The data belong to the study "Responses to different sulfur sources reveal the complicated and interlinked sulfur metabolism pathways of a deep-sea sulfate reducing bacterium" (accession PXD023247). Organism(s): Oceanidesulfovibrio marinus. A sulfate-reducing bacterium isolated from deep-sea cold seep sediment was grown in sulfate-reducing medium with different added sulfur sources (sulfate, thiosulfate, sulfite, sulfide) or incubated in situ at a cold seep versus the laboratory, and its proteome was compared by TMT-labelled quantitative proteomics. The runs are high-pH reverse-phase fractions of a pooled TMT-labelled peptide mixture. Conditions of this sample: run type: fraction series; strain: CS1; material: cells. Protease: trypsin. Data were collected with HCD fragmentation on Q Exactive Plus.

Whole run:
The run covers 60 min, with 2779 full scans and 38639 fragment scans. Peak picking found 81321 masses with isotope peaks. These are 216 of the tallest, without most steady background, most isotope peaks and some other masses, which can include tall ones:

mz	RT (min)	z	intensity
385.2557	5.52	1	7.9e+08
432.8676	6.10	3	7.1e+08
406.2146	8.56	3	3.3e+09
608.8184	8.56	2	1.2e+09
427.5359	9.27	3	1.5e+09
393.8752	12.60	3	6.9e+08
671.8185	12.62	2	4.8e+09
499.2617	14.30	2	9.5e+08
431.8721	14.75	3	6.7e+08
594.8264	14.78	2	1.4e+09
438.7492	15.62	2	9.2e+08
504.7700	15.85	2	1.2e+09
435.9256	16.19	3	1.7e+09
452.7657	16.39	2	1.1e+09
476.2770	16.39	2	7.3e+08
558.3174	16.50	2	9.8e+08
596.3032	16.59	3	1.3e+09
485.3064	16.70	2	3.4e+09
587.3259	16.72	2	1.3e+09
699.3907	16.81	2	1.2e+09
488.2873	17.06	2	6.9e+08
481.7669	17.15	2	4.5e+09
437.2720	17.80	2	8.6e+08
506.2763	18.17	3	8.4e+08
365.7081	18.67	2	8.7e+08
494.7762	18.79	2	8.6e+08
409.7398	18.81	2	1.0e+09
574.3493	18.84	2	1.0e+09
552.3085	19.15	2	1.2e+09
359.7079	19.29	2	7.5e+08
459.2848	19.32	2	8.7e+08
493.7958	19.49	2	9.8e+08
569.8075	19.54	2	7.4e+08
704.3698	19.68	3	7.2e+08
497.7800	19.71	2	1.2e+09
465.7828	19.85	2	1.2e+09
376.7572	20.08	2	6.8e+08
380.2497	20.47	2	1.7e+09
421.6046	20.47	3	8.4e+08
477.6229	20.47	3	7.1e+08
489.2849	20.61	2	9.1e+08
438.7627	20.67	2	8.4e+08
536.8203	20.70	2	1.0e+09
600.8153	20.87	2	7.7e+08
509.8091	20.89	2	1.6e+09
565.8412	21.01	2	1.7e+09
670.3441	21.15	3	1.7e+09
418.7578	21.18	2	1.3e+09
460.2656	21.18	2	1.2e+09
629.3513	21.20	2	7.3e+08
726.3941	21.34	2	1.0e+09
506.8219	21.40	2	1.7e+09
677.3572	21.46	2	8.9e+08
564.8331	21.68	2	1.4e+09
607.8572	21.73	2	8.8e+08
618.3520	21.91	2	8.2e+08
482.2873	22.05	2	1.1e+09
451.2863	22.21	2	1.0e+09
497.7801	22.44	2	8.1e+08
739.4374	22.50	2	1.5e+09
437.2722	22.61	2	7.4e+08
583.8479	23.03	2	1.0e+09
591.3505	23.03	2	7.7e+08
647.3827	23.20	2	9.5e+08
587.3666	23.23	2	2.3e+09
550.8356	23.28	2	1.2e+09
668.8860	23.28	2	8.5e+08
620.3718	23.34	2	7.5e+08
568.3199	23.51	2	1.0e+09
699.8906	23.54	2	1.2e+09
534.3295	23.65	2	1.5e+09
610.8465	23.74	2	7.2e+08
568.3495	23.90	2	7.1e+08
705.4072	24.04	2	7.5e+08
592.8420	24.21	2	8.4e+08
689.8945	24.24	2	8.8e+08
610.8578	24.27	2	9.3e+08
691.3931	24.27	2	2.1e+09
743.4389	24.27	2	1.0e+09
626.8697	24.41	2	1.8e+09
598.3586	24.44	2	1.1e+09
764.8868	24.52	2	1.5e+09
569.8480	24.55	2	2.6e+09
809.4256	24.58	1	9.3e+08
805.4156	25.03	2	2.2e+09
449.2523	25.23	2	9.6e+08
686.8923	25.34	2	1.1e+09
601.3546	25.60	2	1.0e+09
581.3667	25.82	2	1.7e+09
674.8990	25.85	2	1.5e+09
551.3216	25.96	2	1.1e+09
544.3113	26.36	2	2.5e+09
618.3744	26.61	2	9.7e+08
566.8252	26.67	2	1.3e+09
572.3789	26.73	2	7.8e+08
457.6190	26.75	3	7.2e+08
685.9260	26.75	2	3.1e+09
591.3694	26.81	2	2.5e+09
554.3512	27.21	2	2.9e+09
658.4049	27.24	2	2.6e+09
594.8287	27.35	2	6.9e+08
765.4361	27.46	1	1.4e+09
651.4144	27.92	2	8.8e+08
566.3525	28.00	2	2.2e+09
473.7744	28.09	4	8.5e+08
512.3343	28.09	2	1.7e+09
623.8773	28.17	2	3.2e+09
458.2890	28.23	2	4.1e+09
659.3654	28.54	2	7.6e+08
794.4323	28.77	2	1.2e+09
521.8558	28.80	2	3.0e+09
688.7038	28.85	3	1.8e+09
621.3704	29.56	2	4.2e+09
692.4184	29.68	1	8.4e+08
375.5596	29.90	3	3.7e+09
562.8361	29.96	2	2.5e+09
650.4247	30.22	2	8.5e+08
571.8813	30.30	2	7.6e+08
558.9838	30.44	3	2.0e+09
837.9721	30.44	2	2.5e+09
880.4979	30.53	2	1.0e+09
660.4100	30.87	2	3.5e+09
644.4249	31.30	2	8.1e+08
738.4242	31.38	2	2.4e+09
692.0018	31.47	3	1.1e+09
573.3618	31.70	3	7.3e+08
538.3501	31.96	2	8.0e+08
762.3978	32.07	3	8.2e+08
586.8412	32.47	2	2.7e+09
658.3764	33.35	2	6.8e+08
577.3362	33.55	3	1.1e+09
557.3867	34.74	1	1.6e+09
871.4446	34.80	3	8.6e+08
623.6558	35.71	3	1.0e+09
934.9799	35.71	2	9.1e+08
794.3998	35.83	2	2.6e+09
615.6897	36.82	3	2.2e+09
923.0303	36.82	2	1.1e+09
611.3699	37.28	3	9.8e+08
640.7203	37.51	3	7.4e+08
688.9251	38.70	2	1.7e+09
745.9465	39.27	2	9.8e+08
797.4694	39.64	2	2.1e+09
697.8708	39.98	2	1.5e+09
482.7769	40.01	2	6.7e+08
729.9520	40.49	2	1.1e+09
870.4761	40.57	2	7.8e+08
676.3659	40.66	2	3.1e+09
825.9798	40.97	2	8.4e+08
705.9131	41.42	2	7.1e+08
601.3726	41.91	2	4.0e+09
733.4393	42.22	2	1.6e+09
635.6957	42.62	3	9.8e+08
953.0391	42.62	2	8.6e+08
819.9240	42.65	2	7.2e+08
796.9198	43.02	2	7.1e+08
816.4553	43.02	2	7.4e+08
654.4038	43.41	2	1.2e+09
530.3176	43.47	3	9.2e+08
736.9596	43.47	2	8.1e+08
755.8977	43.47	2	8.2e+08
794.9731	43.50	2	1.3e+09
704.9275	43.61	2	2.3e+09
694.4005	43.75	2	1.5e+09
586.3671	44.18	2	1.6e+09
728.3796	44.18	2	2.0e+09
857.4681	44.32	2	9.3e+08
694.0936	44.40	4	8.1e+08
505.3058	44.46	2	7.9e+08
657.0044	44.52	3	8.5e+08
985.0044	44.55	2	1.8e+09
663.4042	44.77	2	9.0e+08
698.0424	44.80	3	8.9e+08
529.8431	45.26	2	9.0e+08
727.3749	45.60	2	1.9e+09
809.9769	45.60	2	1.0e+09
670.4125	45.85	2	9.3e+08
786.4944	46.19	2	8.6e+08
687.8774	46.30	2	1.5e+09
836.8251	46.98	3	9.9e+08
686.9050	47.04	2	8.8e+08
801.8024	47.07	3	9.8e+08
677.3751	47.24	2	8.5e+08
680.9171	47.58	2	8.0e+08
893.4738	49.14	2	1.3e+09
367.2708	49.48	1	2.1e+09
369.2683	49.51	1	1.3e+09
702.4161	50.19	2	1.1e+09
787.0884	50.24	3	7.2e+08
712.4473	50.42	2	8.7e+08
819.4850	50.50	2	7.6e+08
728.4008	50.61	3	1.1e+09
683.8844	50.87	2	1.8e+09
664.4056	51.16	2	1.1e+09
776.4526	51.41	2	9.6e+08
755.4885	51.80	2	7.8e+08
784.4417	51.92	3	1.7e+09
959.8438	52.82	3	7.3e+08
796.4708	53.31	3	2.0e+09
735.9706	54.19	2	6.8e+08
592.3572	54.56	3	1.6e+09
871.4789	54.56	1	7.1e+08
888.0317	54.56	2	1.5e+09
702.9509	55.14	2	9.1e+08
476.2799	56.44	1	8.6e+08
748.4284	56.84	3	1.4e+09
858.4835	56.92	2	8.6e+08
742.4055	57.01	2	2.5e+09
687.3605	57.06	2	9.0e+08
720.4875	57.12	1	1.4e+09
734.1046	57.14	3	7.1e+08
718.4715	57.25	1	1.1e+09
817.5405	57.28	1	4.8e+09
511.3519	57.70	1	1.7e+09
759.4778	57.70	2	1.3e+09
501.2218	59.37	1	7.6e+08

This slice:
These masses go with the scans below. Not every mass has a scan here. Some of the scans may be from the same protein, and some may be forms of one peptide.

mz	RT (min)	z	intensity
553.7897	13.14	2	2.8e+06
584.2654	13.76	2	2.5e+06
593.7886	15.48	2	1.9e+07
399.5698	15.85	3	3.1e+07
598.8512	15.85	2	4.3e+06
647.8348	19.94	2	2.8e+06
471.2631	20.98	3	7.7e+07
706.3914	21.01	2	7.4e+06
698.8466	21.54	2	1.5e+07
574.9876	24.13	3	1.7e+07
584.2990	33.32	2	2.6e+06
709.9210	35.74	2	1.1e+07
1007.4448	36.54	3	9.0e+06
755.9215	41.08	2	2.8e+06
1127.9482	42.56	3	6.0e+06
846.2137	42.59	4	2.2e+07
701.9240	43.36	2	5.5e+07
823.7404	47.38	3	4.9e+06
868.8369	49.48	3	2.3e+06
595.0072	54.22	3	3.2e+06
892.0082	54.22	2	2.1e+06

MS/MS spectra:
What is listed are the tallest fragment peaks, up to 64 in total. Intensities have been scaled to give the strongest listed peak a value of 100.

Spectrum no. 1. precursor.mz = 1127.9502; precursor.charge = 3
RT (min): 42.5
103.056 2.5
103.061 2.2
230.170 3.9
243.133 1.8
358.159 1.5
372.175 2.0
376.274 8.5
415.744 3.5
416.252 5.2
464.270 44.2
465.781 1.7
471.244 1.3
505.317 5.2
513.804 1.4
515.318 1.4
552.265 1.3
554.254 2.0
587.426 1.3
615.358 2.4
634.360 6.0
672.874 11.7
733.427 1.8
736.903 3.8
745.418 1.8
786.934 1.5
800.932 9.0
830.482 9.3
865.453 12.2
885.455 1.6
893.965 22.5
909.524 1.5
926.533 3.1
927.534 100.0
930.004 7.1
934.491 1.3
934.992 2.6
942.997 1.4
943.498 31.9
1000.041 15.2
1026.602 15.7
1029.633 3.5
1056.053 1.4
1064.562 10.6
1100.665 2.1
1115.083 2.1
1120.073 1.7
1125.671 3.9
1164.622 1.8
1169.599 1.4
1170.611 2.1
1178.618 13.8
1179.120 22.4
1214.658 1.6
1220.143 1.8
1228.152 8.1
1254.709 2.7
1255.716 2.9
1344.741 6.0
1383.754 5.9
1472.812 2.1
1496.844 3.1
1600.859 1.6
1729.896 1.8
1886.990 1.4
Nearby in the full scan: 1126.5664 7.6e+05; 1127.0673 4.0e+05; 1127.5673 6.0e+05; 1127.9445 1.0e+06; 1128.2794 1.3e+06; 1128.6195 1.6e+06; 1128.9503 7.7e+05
Fragment ions:
- 230.170: tag ion
- 243.133: internal IE
- 358.159: internal EEV
- 372.175: internal IEE
- 376.274: y1
- 415.744: y5²⁺
- 416.252: b3²⁺
- 464.270: y6²⁺
- 465.781: b4²⁺
- 471.244: internal VIEE
- 505.317: y2
- 513.804: y7²⁺
- 515.318: b5²⁺
- 552.265: internal PPVEE
- 587.426: b1
- 615.358: b7²⁺
- 634.360: y3
- 672.874: b8²⁺
- 733.427: y4
- 736.903: b9²⁺
- 800.932: b10²⁺
- 830.482: y5
- 865.453: b11²⁺
- 885.455: b12-NH3²⁺
- 893.965: b12²⁺
- 909.524: y6-H2O
- 927.534: y6
- 934.491: b13-H2O²⁺
- 934.992: b13-NH3²⁺
- 943.498: b13²⁺
- 1000.041: b14²⁺
- 1026.602: y7
- 1029.633: b5
- 1056.053: b15-NH3²⁺
- 1064.562: b15²⁺
- 1100.665: b6
- 1120.073: b16-H2O²⁺
- 1125.671: y8
- 1178.618: b17²⁺
- 1179.120: b17²⁺ isotope
- 1228.152: b18²⁺
- 1254.709: y9
- 1255.716: y9 isotope
- 1344.741: b8
- 1383.754: y10
- 1496.844: y11
- 1600.859: b10
- 1729.896: b11
Ranked matches:
1. (tmt)-K(tmt)EDVVAEDQQEGVIEEVVPPVEEK(tmt), 99%
Source protein: Uncharacterized protein (DQK91_06875, A0A6P1ZLS8)

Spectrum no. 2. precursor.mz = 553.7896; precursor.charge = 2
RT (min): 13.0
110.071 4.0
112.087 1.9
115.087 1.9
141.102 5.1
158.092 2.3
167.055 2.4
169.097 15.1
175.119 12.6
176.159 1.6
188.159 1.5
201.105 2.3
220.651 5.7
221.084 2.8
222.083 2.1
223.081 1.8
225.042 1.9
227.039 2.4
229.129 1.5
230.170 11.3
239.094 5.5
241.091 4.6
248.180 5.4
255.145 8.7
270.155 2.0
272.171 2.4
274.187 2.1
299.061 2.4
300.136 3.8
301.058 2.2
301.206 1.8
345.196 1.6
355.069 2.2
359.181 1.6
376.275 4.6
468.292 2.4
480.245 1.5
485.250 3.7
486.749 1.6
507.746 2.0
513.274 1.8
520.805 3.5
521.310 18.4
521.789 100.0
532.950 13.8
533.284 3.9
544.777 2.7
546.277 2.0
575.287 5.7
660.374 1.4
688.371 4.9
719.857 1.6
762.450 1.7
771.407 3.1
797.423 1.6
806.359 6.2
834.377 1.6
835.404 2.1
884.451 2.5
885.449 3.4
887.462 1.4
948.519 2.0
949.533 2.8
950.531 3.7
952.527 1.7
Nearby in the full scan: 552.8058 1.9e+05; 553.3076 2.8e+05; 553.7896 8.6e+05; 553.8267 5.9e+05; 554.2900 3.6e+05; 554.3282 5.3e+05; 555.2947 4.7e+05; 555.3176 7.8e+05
Fragment ions:
- 112.087: imm. R-NH3
- 158.092: y1-NH3
- 175.119: y1
- 230.170: tag ion
- 255.145: y2-NH3
- 272.171: y2
- 468.292: y4-CH4SO
- 521.789: p-CH4SO²⁺
- 575.287: b3
- 660.374: a4
- 688.371: b4
- 771.407: b5-CH4SO
- 835.404: b5
Ranked matches:
1. (tmt)-SEELM(ox)PR, 90%
Source protein: Two-component system response regulator (DQK91_14690, A0A6P1ZHB4)

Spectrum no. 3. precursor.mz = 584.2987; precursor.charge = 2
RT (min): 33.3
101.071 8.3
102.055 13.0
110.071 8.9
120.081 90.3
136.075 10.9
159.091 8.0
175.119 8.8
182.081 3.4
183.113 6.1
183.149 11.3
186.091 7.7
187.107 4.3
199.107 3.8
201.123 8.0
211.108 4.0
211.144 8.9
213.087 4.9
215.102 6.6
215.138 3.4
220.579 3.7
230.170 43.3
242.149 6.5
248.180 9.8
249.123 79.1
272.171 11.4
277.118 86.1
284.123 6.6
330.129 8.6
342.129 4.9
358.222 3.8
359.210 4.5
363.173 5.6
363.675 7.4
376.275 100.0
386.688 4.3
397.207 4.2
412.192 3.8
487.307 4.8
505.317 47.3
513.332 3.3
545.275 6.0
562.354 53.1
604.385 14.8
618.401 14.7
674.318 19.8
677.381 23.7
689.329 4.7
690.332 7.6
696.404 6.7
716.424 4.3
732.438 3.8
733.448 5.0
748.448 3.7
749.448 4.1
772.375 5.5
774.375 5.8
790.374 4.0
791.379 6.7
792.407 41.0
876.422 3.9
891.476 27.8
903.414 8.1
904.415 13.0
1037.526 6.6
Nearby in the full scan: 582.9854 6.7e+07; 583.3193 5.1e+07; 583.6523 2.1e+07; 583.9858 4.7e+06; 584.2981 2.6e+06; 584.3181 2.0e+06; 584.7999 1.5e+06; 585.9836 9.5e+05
Fragment ions:
- 102.055: imm. E
- 120.081: imm. F
- 159.091: imm. W
- 187.107: internal VD-CO
- 215.102: internal VD
- 230.170: tag ion
- 249.123: a2
- 277.118: b2
- 330.129: internal VDD
- 376.275: y1
- 562.354: y2
- 677.381: y3
- 792.407: y4
- 891.476: y5
Ranked matches:
1. FEVDDWK(tmt), 98%
Source protein: Uncharacterized protein (DQK91_06875, A0A6P1ZLS8)

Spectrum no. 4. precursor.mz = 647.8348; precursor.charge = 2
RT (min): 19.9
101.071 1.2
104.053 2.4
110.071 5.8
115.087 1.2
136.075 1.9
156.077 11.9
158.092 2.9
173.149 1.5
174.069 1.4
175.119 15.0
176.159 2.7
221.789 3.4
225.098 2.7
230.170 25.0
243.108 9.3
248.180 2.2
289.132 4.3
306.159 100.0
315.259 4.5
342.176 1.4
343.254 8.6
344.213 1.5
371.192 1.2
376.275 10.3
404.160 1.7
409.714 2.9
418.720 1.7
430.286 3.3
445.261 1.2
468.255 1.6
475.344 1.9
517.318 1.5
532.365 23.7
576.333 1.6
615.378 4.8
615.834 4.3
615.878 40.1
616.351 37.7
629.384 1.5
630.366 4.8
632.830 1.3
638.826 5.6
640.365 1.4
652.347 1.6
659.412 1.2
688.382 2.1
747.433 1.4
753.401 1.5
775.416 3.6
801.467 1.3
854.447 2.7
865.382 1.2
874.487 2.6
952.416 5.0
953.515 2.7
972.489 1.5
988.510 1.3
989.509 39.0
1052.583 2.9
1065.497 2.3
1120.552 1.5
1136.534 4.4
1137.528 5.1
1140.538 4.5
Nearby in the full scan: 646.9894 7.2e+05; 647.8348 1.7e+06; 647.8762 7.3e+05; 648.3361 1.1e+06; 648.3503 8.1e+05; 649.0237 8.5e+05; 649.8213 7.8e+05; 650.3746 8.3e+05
Fragment ions:
- 104.053: imm. M
- 158.092: y1-NH3
- 175.119: y1
- 230.170: tag ion
- 289.132: y2-NH3
- 306.159: y2
- 315.259: a1
- 343.254: b1
- 404.160: y3-NH3
- 430.286: b2
- 517.318: b3
- 638.826: p-H2O²⁺
- 688.382: b5
- 775.416: b6
- 865.382: y8
- 874.487: b7
- 952.416: y9
- 972.489: b8-NH3
- 989.509: b8
- 1120.552: b9
Ranked matches:
1. (tmt)-LSSNGSVDMR, 99%
Source protein: Two-component system response regulator (DQK91_14690, A0A6P1ZHB4)

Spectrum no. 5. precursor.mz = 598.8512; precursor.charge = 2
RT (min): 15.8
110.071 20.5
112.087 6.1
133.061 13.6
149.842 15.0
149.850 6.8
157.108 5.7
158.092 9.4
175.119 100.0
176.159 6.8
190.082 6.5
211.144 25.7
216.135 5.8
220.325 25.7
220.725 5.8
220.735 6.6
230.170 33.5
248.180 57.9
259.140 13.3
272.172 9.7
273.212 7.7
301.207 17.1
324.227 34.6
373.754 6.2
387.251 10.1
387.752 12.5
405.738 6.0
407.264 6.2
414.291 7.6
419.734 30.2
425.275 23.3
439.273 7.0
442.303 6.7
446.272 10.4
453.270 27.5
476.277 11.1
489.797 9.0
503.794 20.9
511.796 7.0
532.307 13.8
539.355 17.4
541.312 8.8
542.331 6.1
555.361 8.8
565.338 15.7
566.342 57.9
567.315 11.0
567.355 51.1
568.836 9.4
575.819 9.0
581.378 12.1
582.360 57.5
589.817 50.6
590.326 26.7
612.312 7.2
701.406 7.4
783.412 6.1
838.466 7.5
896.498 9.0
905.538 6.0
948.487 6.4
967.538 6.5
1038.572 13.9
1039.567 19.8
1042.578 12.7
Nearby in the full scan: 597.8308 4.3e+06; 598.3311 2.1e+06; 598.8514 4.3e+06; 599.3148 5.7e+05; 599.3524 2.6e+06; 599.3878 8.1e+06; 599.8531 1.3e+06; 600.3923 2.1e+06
Fragment ions:
- 110.071: imm. H
- 112.087: imm. R-NH3
- 157.108: y1-H2O
- 158.092: y1-NH3
- 175.119: y1
- 230.170: tag ion
- 273.212: a1
- 301.207: b1
- 414.291: b2
- 419.734: b6²⁺
- 476.277: b7²⁺
- 511.796: b8²⁺
- 701.406: b5
- 783.412: y7
- 838.466: b6
- 896.498: y8
Ranked matches:
1. (tmt)-ALGETHLAR, 99%
Source protein: 4-diphosphocytidyl-2-C-methyl-D-erythritol kinase (ispE, A0ABX6NDJ1)

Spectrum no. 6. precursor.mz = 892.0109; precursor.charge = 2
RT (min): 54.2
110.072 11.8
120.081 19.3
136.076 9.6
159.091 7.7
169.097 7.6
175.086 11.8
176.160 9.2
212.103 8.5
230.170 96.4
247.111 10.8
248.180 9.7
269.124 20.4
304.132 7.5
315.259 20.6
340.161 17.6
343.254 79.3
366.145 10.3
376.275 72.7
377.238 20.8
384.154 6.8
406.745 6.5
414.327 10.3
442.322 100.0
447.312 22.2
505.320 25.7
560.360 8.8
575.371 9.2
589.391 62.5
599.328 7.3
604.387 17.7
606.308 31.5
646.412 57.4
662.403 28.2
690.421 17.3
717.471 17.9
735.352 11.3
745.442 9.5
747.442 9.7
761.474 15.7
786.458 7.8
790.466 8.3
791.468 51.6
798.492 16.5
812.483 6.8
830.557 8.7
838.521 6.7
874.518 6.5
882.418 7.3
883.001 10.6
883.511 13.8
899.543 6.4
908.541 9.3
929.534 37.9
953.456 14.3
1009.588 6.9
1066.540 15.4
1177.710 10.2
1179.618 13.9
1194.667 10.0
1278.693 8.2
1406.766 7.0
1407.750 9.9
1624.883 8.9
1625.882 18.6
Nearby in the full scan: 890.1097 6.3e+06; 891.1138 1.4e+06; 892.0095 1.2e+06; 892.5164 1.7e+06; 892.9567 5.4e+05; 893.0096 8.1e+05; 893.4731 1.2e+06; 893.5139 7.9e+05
Fragment ions:
- 120.081: imm. F
- 230.170: tag ion
- 376.275: y1
- 377.238: b1
- 505.320: y2
- 604.387: y3
- 606.308: b4
- 717.471: y4
- 735.352: b5
- 830.557: y5
- 882.418: b6
- 883.001: p-H2O²⁺
- 953.456: b7
- 1066.540: b8
- 1177.710: y8
- 1179.618: b9
- 1278.693: b10
- 1406.766: y11
Ranked matches:
1. (tmt)-FGGDEFAILVEK(tmt), 99%
Source protein: Two-component system response regulator (DQK91_14690, A0A6P1ZHB4)

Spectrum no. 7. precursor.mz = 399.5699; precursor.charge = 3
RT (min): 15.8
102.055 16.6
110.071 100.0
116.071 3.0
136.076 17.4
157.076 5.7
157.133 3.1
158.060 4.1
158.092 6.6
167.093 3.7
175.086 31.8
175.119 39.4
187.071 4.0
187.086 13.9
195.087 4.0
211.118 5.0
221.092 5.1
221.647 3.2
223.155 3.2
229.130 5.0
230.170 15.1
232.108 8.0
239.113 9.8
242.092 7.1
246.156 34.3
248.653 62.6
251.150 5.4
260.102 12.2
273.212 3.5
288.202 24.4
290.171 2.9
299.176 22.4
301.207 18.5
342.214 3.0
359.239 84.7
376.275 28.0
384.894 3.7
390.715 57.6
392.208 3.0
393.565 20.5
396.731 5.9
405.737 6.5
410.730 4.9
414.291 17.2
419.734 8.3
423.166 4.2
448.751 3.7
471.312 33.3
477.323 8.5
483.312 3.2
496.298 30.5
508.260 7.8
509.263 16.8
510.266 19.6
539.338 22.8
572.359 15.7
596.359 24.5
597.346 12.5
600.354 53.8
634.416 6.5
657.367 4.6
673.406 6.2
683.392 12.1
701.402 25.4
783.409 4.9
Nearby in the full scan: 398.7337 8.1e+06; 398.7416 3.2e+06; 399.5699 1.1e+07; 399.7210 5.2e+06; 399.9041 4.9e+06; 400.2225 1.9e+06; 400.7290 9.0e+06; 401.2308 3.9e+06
Same neutral mass as scan 5, at another charge and at about the same time. The peaks in common include that scan's b1, b2, b5, b6²⁺, y1 and y7.
Fragment ions:
- 102.055: imm. E
- 110.071: imm. H
- 158.092: y1-NH3
- 175.119: y1
- 187.071: internal GE
- 211.118: internal TH-CO
- 223.155: internal HL-CO
- 229.130: y2-NH3
- 230.170: tag ion
- 239.113: internal TH
- 246.156: y2
- 248.653: y4²⁺
- 251.150: internal HL
- 273.212: a1
- 290.171: y5-H2O²⁺
- 299.176: y5²⁺
- 301.207: b1
- 342.214: y3-NH3
- 359.239: y3
- 392.208: y7²⁺
- 393.565: p-H2O³⁺
- 410.730: b6-H2O²⁺
- 414.291: b2
- 419.734: b6²⁺
- 448.751: y8²⁺
- 471.312: b3
- 496.298: y4
- 572.359: a4
- 597.346: y5
- 600.354: b4
- 673.406: a5
- 683.392: b5-H2O
- 701.402: b5
- 783.409: y7
Ranked matches:
1. (tmt)-ALGETHLAR, 99%
Source protein: 4-diphosphocytidyl-2-C-methyl-D-erythritol kinase (ispE, A0ABX6NDJ1)

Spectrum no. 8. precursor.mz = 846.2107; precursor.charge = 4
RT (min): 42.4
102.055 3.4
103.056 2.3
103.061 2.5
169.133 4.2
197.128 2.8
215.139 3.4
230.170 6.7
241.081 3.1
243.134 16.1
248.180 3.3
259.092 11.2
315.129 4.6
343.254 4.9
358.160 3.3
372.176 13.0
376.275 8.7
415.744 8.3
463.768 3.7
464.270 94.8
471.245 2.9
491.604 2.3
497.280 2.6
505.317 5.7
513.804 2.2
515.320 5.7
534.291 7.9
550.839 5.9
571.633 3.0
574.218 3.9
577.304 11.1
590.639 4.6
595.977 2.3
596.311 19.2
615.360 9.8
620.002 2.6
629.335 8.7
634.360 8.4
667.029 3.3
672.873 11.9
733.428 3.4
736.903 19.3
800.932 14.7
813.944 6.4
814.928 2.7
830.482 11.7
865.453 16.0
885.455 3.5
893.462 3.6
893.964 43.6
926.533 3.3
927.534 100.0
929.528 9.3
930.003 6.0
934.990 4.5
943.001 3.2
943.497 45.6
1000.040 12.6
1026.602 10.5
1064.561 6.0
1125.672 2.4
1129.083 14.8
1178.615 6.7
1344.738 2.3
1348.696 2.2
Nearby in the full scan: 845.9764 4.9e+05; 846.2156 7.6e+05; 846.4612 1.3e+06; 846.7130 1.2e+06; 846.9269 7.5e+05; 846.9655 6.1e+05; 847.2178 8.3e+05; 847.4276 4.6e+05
Same neutral mass as scan 1, at another charge and at about the same time. Recurring here: scan 1's y4, y5, y5²⁺, y6, y6²⁺, y7, y7²⁺ and y8.
Fragment ions:
- 102.055: imm. E
- 169.133: internal VP-CO
- 197.128: internal VP
- 215.139: internal IE-CO
- 230.170: tag ion
- 241.081: internal EE-H2O
- 243.134: internal IE
- 259.092: internal EE
- 315.129: internal QEG
- 358.160: internal EEV
- 372.176: internal IEE
- 376.275: y1
- 415.744: y5²⁺
- 464.270: y6²⁺
- 471.245: internal VIEE
- 505.317: y2
- 513.804: y7²⁺
- 515.320: b5²⁺
- 550.839: b6²⁺
- 615.360: b7²⁺
- 634.360: y3
- 672.873: b8²⁺
- 733.428: y4
- 736.903: b9²⁺
- 800.932: b10²⁺
- 830.482: y5
- 865.453: b11²⁺
- 885.455: b12-NH3²⁺
- 893.964: b12²⁺
- 927.534: y6
- 934.990: b13-NH3²⁺
- 943.497: b13²⁺
- 1000.040: b14²⁺
- 1026.602: y7
- 1064.561: b15²⁺
- 1125.672: y8
- 1129.083: b16²⁺
- 1178.615: b17²⁺
- 1344.738: b8
Ranked matches:
1. (tmt)-K(tmt)EDVVAEDQQEGVIEEVVPPVEEK(tmt), 99%
Source protein: Uncharacterized protein (DQK91_06875, A0A6P1ZLS8)

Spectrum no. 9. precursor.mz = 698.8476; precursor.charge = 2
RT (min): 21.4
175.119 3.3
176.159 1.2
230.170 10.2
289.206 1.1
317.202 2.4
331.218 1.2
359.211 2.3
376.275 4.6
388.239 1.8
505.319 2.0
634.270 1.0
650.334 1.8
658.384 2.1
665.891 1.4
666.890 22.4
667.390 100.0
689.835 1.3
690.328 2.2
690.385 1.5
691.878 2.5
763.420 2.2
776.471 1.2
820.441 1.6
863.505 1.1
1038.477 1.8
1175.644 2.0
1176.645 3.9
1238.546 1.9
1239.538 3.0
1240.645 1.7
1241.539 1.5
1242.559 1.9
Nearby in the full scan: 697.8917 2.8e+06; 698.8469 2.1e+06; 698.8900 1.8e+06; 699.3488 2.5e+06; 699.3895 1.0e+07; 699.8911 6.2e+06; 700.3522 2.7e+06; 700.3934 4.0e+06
Fragment ions:
- 175.119: y1
- 230.170: tag ion
- 331.218: a1
- 359.211: b1
- 388.239: a2
- 634.270: y5
- 650.334: b4
- 689.835: p-H2O²⁺
- 690.328: p-NH3²⁺
- 763.420: b5
- 820.441: b6
- 1038.477: y9
Ranked matches:
1. (tmt)-EGSFLGC(cam)NQR, 90%
Source protein: Two-component system response regulator (DQK91_14690, A0A6P1ZHB4)

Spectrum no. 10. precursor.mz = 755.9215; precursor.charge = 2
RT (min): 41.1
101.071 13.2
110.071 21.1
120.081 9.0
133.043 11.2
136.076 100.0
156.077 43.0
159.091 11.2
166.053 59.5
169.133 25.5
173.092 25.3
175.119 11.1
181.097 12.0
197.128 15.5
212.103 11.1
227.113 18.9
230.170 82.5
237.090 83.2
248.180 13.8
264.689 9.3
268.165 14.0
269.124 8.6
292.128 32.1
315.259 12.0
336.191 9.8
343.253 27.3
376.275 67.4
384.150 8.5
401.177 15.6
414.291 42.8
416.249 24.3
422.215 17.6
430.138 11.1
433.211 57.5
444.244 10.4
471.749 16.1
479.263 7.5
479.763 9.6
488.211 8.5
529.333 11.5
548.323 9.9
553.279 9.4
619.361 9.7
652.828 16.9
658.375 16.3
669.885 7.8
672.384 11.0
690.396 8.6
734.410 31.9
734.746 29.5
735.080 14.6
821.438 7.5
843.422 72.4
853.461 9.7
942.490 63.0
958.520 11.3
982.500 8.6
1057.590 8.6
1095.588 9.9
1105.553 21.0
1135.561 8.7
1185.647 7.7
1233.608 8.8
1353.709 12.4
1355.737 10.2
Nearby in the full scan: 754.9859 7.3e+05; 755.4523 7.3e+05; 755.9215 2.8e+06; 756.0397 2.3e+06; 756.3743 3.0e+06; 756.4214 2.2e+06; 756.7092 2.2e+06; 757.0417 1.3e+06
Fragment ions:
- 136.076: imm. Y
- 159.091: imm. W
- 230.170: tag ion
- 376.275: y1
- 416.249: b1
- 529.333: b2
- 548.323: y3
- 619.361: y4
- 658.375: b3
- 672.384: y5-H2O
- 690.396: y5
- 821.438: b4
- 853.461: y6
- 982.500: y7
- 1095.588: y8
- 1135.561: b8
Ranked matches:
1. (tmt)-WLEYAAGDK(tmt), 99%
Source protein: 4-diphosphocytidyl-2-C-methyl-D-erythritol kinase (ispE, A0ABX6NDJ1)

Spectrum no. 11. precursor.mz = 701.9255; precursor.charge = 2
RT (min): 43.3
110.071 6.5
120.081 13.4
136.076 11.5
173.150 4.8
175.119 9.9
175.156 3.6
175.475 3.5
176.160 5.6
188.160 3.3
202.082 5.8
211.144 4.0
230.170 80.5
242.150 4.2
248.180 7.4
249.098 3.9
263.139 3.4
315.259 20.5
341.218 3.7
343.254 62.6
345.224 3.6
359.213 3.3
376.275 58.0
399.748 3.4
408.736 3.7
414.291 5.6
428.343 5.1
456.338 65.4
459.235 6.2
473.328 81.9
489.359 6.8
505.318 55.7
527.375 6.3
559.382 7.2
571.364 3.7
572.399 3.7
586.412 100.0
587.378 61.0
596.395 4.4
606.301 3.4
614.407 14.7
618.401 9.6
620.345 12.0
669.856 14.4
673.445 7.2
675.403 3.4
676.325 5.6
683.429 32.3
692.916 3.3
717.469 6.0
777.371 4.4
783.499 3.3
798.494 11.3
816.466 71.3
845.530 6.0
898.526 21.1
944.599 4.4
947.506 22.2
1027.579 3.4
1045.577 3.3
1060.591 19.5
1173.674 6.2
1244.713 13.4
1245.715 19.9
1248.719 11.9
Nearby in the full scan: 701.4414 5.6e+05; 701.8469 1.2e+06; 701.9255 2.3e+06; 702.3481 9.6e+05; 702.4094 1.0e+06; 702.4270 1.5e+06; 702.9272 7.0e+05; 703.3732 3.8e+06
Fragment ions:
- 230.170: tag ion
- 315.259: a1
- 343.254: b1
- 376.275: y1
- 408.736: y5²⁺
- 428.343: a2
- 456.338: b2
- 505.318: y2
- 559.382: a3
- 587.378: b3
- 620.345: y3
- 692.916: p-H2O²⁺
- 783.499: b5
- 816.466: y5
- 898.526: b6
- 947.506: y6
- 1060.591: y7
Ranked matches:
1. (tmt)-LLMPVDEK(tmt), 99%
Source protein: Uncharacterized protein (DQK91_06875, A0A6P1ZLS8)

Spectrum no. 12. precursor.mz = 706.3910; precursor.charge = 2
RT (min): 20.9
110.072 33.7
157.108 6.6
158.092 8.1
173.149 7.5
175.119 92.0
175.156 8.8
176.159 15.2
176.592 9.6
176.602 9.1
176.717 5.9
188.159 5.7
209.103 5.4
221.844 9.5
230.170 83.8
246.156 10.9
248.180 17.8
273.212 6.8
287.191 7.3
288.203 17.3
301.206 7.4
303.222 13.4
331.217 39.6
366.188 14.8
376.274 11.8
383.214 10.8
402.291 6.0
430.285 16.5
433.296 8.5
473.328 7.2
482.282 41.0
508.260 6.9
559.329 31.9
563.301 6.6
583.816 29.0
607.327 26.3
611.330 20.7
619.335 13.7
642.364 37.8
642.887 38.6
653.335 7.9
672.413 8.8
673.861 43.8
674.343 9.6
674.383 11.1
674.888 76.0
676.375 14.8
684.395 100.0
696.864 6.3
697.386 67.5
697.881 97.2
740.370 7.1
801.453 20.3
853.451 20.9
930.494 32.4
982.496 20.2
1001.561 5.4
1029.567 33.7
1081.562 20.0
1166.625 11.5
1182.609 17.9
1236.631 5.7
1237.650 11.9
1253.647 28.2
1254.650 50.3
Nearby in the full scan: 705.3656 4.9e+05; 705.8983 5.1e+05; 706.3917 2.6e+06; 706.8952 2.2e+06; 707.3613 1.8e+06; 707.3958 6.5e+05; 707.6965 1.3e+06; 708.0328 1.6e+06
Fragment ions:
- 110.072: imm. H
- 157.108: y1-H2O
- 158.092: y1-NH3
- 175.119: y1
- 209.103: internal HA
- 230.170: tag ion
- 246.156: y2
- 303.222: a1
- 331.217: b1
- 366.188: y3-NH3
- 383.214: y3
- 402.291: a2
- 430.285: b2
- 482.282: y4
- 559.329: b3
- 583.816: b8²⁺
- 611.330: y5
- 619.335: b9²⁺
- 672.413: b4
- 697.386: p-H2O²⁺
- 697.881: p-NH3²⁺
- 740.370: y6
- 801.453: b5
- 853.451: y7
- 930.494: b6
- 982.496: y8
- 1029.567: b7
- 1081.562: y9
- 1166.625: b8
- 1237.650: b9
Ranked matches:
1. (tmt)-TVELEEVHAR, 99%
Source protein: Two-component system response regulator (DQK91_14690, A0A6P1ZHB4)

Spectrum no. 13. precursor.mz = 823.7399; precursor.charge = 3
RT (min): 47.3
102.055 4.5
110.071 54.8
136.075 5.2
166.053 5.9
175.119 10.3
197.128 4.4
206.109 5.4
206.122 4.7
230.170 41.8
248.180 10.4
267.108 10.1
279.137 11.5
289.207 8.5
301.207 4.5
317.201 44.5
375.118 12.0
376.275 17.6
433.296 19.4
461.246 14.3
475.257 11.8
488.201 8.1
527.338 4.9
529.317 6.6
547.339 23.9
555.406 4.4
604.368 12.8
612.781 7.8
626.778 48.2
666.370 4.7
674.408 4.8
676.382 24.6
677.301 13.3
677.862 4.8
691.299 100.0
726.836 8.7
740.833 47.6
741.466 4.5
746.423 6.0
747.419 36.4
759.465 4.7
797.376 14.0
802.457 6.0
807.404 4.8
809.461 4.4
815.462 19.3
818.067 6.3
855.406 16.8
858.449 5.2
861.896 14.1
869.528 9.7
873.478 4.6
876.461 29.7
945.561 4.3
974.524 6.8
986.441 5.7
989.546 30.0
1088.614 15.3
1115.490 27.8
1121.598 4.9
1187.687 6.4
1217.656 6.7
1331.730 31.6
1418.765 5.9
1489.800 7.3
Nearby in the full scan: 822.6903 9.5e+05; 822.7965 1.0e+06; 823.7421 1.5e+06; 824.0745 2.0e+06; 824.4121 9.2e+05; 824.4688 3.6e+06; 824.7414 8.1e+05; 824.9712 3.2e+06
Fragment ions:
- 102.055: imm. E
- 110.071: imm. H
- 136.075: imm. Y
- 230.170: tag ion
- 267.108: internal EH
- 301.207: b1
- 376.275: y1
- 433.296: y2
- 547.339: y3
- 626.778: b8²⁺
- 676.382: y4
- 677.862: y10²⁺
- 691.299: b9²⁺
- 740.833: b10²⁺
- 747.419: y5
- 797.376: b11²⁺
- 818.067: p-NH3³⁺
- 855.406: b5
- 858.449: y6-H2O
- 861.896: b12²⁺
- 876.461: y6
- 986.441: b6
- 989.546: y7
- 1088.614: y8
- 1115.490: b7
- 1217.656: y9
Ranked matches:
1. (tmt)-AYFEDMEHEVLEAENGK(tmt), 99%
Source protein: Two-component system response regulator (DQK91_14690, A0A6P1ZHB4)
Probably mixed in: (tmt)-SPLFTGIIEGTGAR [z=2] - y1 175.119, y5 461.246, b3 527.338, b4 674.408, y9 873.478, b7 945.561, y10 974.524, y11 1121.598, b9 1187.687, y13 1331.730

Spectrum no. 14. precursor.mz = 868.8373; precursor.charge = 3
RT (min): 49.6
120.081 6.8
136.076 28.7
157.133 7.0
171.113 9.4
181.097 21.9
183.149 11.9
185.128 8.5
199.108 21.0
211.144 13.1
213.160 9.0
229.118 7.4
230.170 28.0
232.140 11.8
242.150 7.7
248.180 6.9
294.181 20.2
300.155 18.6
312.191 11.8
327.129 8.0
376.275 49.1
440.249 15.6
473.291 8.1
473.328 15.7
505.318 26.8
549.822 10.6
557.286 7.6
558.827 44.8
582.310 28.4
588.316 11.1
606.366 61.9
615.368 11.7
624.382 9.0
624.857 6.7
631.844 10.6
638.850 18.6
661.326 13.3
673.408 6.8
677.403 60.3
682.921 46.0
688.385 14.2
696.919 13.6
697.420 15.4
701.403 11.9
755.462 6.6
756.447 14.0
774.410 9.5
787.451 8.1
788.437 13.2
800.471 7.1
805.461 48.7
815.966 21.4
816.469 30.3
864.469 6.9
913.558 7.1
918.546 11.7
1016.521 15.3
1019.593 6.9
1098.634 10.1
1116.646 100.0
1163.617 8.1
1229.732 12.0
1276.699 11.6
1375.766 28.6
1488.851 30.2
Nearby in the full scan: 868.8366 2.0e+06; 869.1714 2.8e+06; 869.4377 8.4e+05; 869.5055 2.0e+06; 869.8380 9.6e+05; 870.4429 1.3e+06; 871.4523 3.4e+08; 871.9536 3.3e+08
Fragment ions:
- 136.076: imm. Y
- 157.133: a2
- 171.113: internal PT-CO
- 181.097: internal PT-H2O
- 183.149: internal IP-CO
- 185.128: b2
- 199.108: internal PT
- 211.144: internal IP
- 213.160: internal LV
- 229.118: internal LD
- 230.170: tag ion
- 242.150: internal IQ
- 294.181: internal IPT-H2O
- 300.155: b3
- 312.191: internal IPT
- 376.275: y1
- 440.249: internal PTIQ
- 473.291: internal DK(tmt)
- 505.318: y2
- 549.822: y8-H2O²⁺
- 558.827: y8²⁺
- 582.310: b8²⁺
- 588.316: internal DK(tmt)D
- 606.366: y3
- 615.368: y9²⁺
- 638.850: b9²⁺
- 677.403: y4
- 688.385: b10²⁺
- 701.403: internal LDK(tmt)D
- 787.451: y5-H2O
- 788.437: y5-NH3
- 805.461: y5
- 918.546: y6
- 1019.593: y7
- 1098.634: y8-H2O
- 1116.646: y8
- 1163.617: b8
- 1229.732: y9
- 1276.699: b9
- 1375.766: b10
- 1488.851: b11
Ranked matches:
1. LADYLDK(tmt)DLVIPTIQATEK(tmt), 99%
Source protein: PTS sugar transporter subunit IIA (DQK91_20895, A0A6P1ZDZ3)

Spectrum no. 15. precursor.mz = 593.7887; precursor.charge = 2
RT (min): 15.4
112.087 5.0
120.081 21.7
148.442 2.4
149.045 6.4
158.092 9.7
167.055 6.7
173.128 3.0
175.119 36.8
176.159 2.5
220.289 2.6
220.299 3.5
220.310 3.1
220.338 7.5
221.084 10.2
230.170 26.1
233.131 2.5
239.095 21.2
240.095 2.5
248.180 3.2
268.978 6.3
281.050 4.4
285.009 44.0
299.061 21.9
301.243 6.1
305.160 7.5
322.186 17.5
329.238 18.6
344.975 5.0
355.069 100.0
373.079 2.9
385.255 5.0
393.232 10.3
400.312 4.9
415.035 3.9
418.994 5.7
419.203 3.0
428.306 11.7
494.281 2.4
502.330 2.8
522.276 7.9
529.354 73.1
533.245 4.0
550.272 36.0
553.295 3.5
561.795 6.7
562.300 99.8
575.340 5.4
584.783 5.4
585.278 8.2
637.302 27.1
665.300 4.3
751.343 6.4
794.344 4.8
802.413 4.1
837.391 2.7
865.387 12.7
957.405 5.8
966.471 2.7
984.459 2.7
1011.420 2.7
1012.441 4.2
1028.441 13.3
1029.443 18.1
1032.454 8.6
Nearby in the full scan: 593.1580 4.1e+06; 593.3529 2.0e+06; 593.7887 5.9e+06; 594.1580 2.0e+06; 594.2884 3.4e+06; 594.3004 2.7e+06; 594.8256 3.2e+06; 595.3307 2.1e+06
Fragment ions:
- 112.087: imm. R-NH3
- 120.081: imm. F
- 158.092: y1-NH3
- 175.119: y1
- 230.170: tag ion
- 305.160: y2-NH3
- 322.186: y2
- 393.232: b1
- 419.203: y3-NH3
- 494.281: a2
- 522.276: b2
- 533.245: y4-NH3
- 550.272: y4
- 584.783: p-H2O²⁺
- 585.278: p-NH3²⁺
- 637.302: b3
- 665.300: y5
- 751.343: b4
- 794.344: y6
- 837.391: a5
- 865.387: b5
Ranked matches:
1. (tmt)-YEDNNFR, 99%
Source protein: Uncharacterized protein (DQK91_06875, A0A6P1ZLS8)

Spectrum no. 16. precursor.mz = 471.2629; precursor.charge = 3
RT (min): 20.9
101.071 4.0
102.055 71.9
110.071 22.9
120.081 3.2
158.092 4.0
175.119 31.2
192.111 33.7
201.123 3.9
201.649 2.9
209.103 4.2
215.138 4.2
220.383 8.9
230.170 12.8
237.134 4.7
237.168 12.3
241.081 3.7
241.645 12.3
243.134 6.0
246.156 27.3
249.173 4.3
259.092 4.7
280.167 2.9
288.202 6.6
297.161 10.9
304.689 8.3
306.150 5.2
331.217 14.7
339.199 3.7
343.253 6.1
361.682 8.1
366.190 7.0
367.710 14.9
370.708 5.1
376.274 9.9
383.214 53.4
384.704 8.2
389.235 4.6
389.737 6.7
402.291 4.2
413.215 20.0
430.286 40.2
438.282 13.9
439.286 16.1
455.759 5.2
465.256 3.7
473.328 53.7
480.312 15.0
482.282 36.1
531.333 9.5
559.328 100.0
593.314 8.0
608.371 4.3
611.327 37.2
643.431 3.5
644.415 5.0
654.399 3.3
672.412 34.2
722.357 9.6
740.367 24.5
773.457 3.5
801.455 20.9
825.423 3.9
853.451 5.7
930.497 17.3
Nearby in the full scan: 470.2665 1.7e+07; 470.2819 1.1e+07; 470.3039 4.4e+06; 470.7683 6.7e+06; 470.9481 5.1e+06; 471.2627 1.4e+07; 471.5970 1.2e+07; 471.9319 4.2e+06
Same neutral mass as scan 12, in a different charge state and at about the same time. Recurring here: scan 12's b6, y1, y2, y3, y4, y5, y6 and y7.
Fragment ions:
- 102.055: imm. E
- 110.071: imm. H
- 158.092: y1-NH3
- 175.119: y1
- 192.111: y3²⁺
- 209.103: internal HA
- 215.138: internal EL-CO
- 230.170: tag ion
- 237.134: internal VH
- 241.081: internal EE-H2O
- 241.645: y4²⁺
- 243.134: internal EL
- 246.156: y2
- 259.092: internal EE
- 297.161: y5-H2O²⁺
- 331.217: b1
- 361.682: y6-H2O²⁺
- 366.190: y3-NH3
- 383.214: y3
- 402.291: a2
- 430.286: b2
- 465.256: p-H2O³⁺
- 482.282: y4
- 531.333: a3
- 559.328: b3
- 593.314: y5-H2O
- 611.327: y5
- 644.415: a4
- 654.399: b4-H2O
- 672.412: b4
- 722.357: y6-H2O
- 740.367: y6
- 773.457: a5
- 801.455: b5
- 853.451: y7
- 930.497: b6
Ranked matches:
1. (tmt)-TVELEEVHAR, 99%
Source protein: Two-component system response regulator (DQK91_14690, A0A6P1ZHB4)

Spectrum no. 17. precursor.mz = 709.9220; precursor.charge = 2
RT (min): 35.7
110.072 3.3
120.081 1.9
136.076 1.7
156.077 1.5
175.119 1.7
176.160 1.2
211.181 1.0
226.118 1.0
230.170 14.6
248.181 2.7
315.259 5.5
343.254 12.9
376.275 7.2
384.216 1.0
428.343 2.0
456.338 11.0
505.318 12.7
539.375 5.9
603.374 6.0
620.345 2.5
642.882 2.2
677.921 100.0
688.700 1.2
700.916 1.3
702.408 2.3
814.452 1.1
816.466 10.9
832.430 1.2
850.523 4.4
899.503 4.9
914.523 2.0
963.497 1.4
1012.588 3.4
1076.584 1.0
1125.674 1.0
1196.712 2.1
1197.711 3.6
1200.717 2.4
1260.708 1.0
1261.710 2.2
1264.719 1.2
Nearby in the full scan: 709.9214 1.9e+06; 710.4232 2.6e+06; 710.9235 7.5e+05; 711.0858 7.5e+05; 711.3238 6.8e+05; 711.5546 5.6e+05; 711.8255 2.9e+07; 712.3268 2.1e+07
Compared with scan 11, the neutral mass is about 15.99 Da heavier. Shared peaks include scan 11's b1, b2, y1, y2, y3 and y5. Moved by the same mass: that scan's b3 to 603.374, b6 to 914.523, y6 to 963.497, y7 to 1076.584.
Fragment ions:
- 230.170: tag ion
- 315.259: a1
- 343.254: b1
- 376.275: y1
- 428.343: a2
- 456.338: b2
- 505.318: y2
- 539.375: b3-CH4SO
- 603.374: b3
- 620.345: y3
- 677.921: p-CH4SO²⁺
- 700.916: p-H2O²⁺
- 816.466: y5
- 850.523: b6-CH4SO
- 899.503: y6-CH4SO
- 914.523: b6
- 963.497: y6
- 1012.588: y7-CH4SO
- 1076.584: y7
Ranked matches:
1. (tmt)-LLM(ox)PVDEK(tmt), 99%
Source protein: Uncharacterized protein (DQK91_06875, A0A6P1ZLS8)

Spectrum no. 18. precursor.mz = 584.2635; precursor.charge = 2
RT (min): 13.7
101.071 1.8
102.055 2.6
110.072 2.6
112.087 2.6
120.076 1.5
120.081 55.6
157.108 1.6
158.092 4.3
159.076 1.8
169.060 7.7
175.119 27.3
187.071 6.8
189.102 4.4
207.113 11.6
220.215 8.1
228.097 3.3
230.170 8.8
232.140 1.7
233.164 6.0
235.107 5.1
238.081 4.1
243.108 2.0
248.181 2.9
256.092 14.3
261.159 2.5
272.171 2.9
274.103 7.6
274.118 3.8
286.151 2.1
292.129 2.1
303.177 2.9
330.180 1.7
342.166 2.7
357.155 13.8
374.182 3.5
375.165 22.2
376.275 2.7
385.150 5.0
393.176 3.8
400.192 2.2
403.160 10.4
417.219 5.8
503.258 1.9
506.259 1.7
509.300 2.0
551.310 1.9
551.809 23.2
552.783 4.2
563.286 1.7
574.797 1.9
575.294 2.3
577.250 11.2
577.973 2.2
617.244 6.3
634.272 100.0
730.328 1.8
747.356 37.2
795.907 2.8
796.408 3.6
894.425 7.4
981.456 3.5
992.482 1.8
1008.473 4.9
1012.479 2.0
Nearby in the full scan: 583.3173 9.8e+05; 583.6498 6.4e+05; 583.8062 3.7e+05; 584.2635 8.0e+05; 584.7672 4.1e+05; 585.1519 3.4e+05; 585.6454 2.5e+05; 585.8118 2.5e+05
Fragment ions:
- 101.071: imm. Q
- 102.055: a1
- 112.087: imm. R-NH3
- 120.081: imm. F
- 157.108: y1-H2O
- 158.092: y1-NH3
- 159.076: a2
- 169.060: b2-H2O
- 175.119: y1
- 187.071: b2
- 207.113: internal SF-CO
- 233.164: internal FL-CO
- 235.107: internal SF
- 243.108: internal NQ
- 256.092: b3-H2O
- 261.159: internal FL
- 274.103: b3
- 274.118: internal GSF-H2O
- 286.151: y2-NH3
- 292.129: internal GSF
- 303.177: y2
- 374.182: y6²⁺
- 400.192: y3-NH3
- 403.160: b4-H2O
- 417.219: y3
- 577.250: y4
- 617.244: y5-NH3
- 634.272: y5
- 730.328: y6-NH3
- 747.356: y6
- 894.425: y7
- 981.456: y8
Ranked matches:
1. EGSFLGC(cam)NQR, 99%
Source protein: Two-component system response regulator (DQK91_14690, A0A6P1ZHB4)

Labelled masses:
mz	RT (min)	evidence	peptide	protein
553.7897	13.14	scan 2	(tmt)-SEELM(ox)PR	Two-component system response regulator (A0A6P1ZHB4)
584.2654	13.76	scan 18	EGSFLGC(cam)NQR	Two-component system response regulator (A0A6P1ZHB4)
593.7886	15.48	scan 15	(tmt)-YEDNNFR	Uncharacterized protein (A0A6P1ZLS8)
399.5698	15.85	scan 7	(tmt)-ALGETHLAR	ispE
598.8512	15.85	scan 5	(tmt)-ALGETHLAR	ispE
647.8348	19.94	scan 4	(tmt)-LSSNGSVDMR	Two-component system response regulator (A0A6P1ZHB4)
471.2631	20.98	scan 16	(tmt)-TVELEEVHAR	Two-component system response regulator (A0A6P1ZHB4)
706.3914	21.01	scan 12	(tmt)-TVELEEVHAR	Two-component system response regulator (A0A6P1ZHB4)
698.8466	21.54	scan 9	(tmt)-EGSFLGC(cam)NQR	Two-component system response regulator (A0A6P1ZHB4)
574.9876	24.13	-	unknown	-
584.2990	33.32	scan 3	FEVDDWK(tmt)	Uncharacterized protein (A0A6P1ZLS8)
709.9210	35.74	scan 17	(tmt)-LLM(ox)PVDEK(tmt)	Uncharacterized protein (A0A6P1ZLS8)
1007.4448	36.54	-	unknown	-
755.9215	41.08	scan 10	(tmt)-WLEYAAGDK(tmt)	ispE
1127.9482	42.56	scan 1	(tmt)-K(tmt)EDVVAEDQQEGVIEEVVPPVEEK(tmt)	Uncharacterized protein (A0A6P1ZLS8)
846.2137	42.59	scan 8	(tmt)-K(tmt)EDVVAEDQQEGVIEEVVPPVEEK(tmt)	Uncharacterized protein (A0A6P1ZLS8)
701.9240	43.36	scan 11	(tmt)-LLMPVDEK(tmt)	Uncharacterized protein (A0A6P1ZLS8)
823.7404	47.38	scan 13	(tmt)-AYFEDMEHEVLEAENGK(tmt)	Two-component system response regulator (A0A6P1ZHB4)
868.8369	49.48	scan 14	LADYLDK(tmt)DLVIPTIQATEK(tmt)	PTS sugar transporter subunit IIA (A0A6P1ZDZ3)
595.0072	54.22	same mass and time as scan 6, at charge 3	(tmt)-FGGDEFAILVEK(tmt)	Two-component system response regulator (A0A6P1ZHB4)
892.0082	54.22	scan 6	(tmt)-FGGDEFAILVEK(tmt)	Two-component system response regulator (A0A6P1ZHB4)

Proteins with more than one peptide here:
- Scans 1, 3, 8, 11, 15 and 17: 4 peptides of Uncharacterized protein (DQK91_06875, A0A6P1ZLS8). These scans cover residues 75-82, 161-191 and 220-226 of its 340 residues.
- Scans 2, 4, 6, 9, 12, 13, 16 and 18: 6 peptides of Two-component system response regulator (DQK91_14690, A0A6P1ZHB4). These scans cover residues 23-39, 146-155, 180-189, 206-212, 370-381 and 667-676 of its 749 residues.
- Scans 5, 7 and 10: 2 peptides of 4-diphosphocytidyl-2-C-methyl-D-erythritol kinase (ispE, A0ABX6NDJ1). These scans cover residues 120-137 of its 301 residues.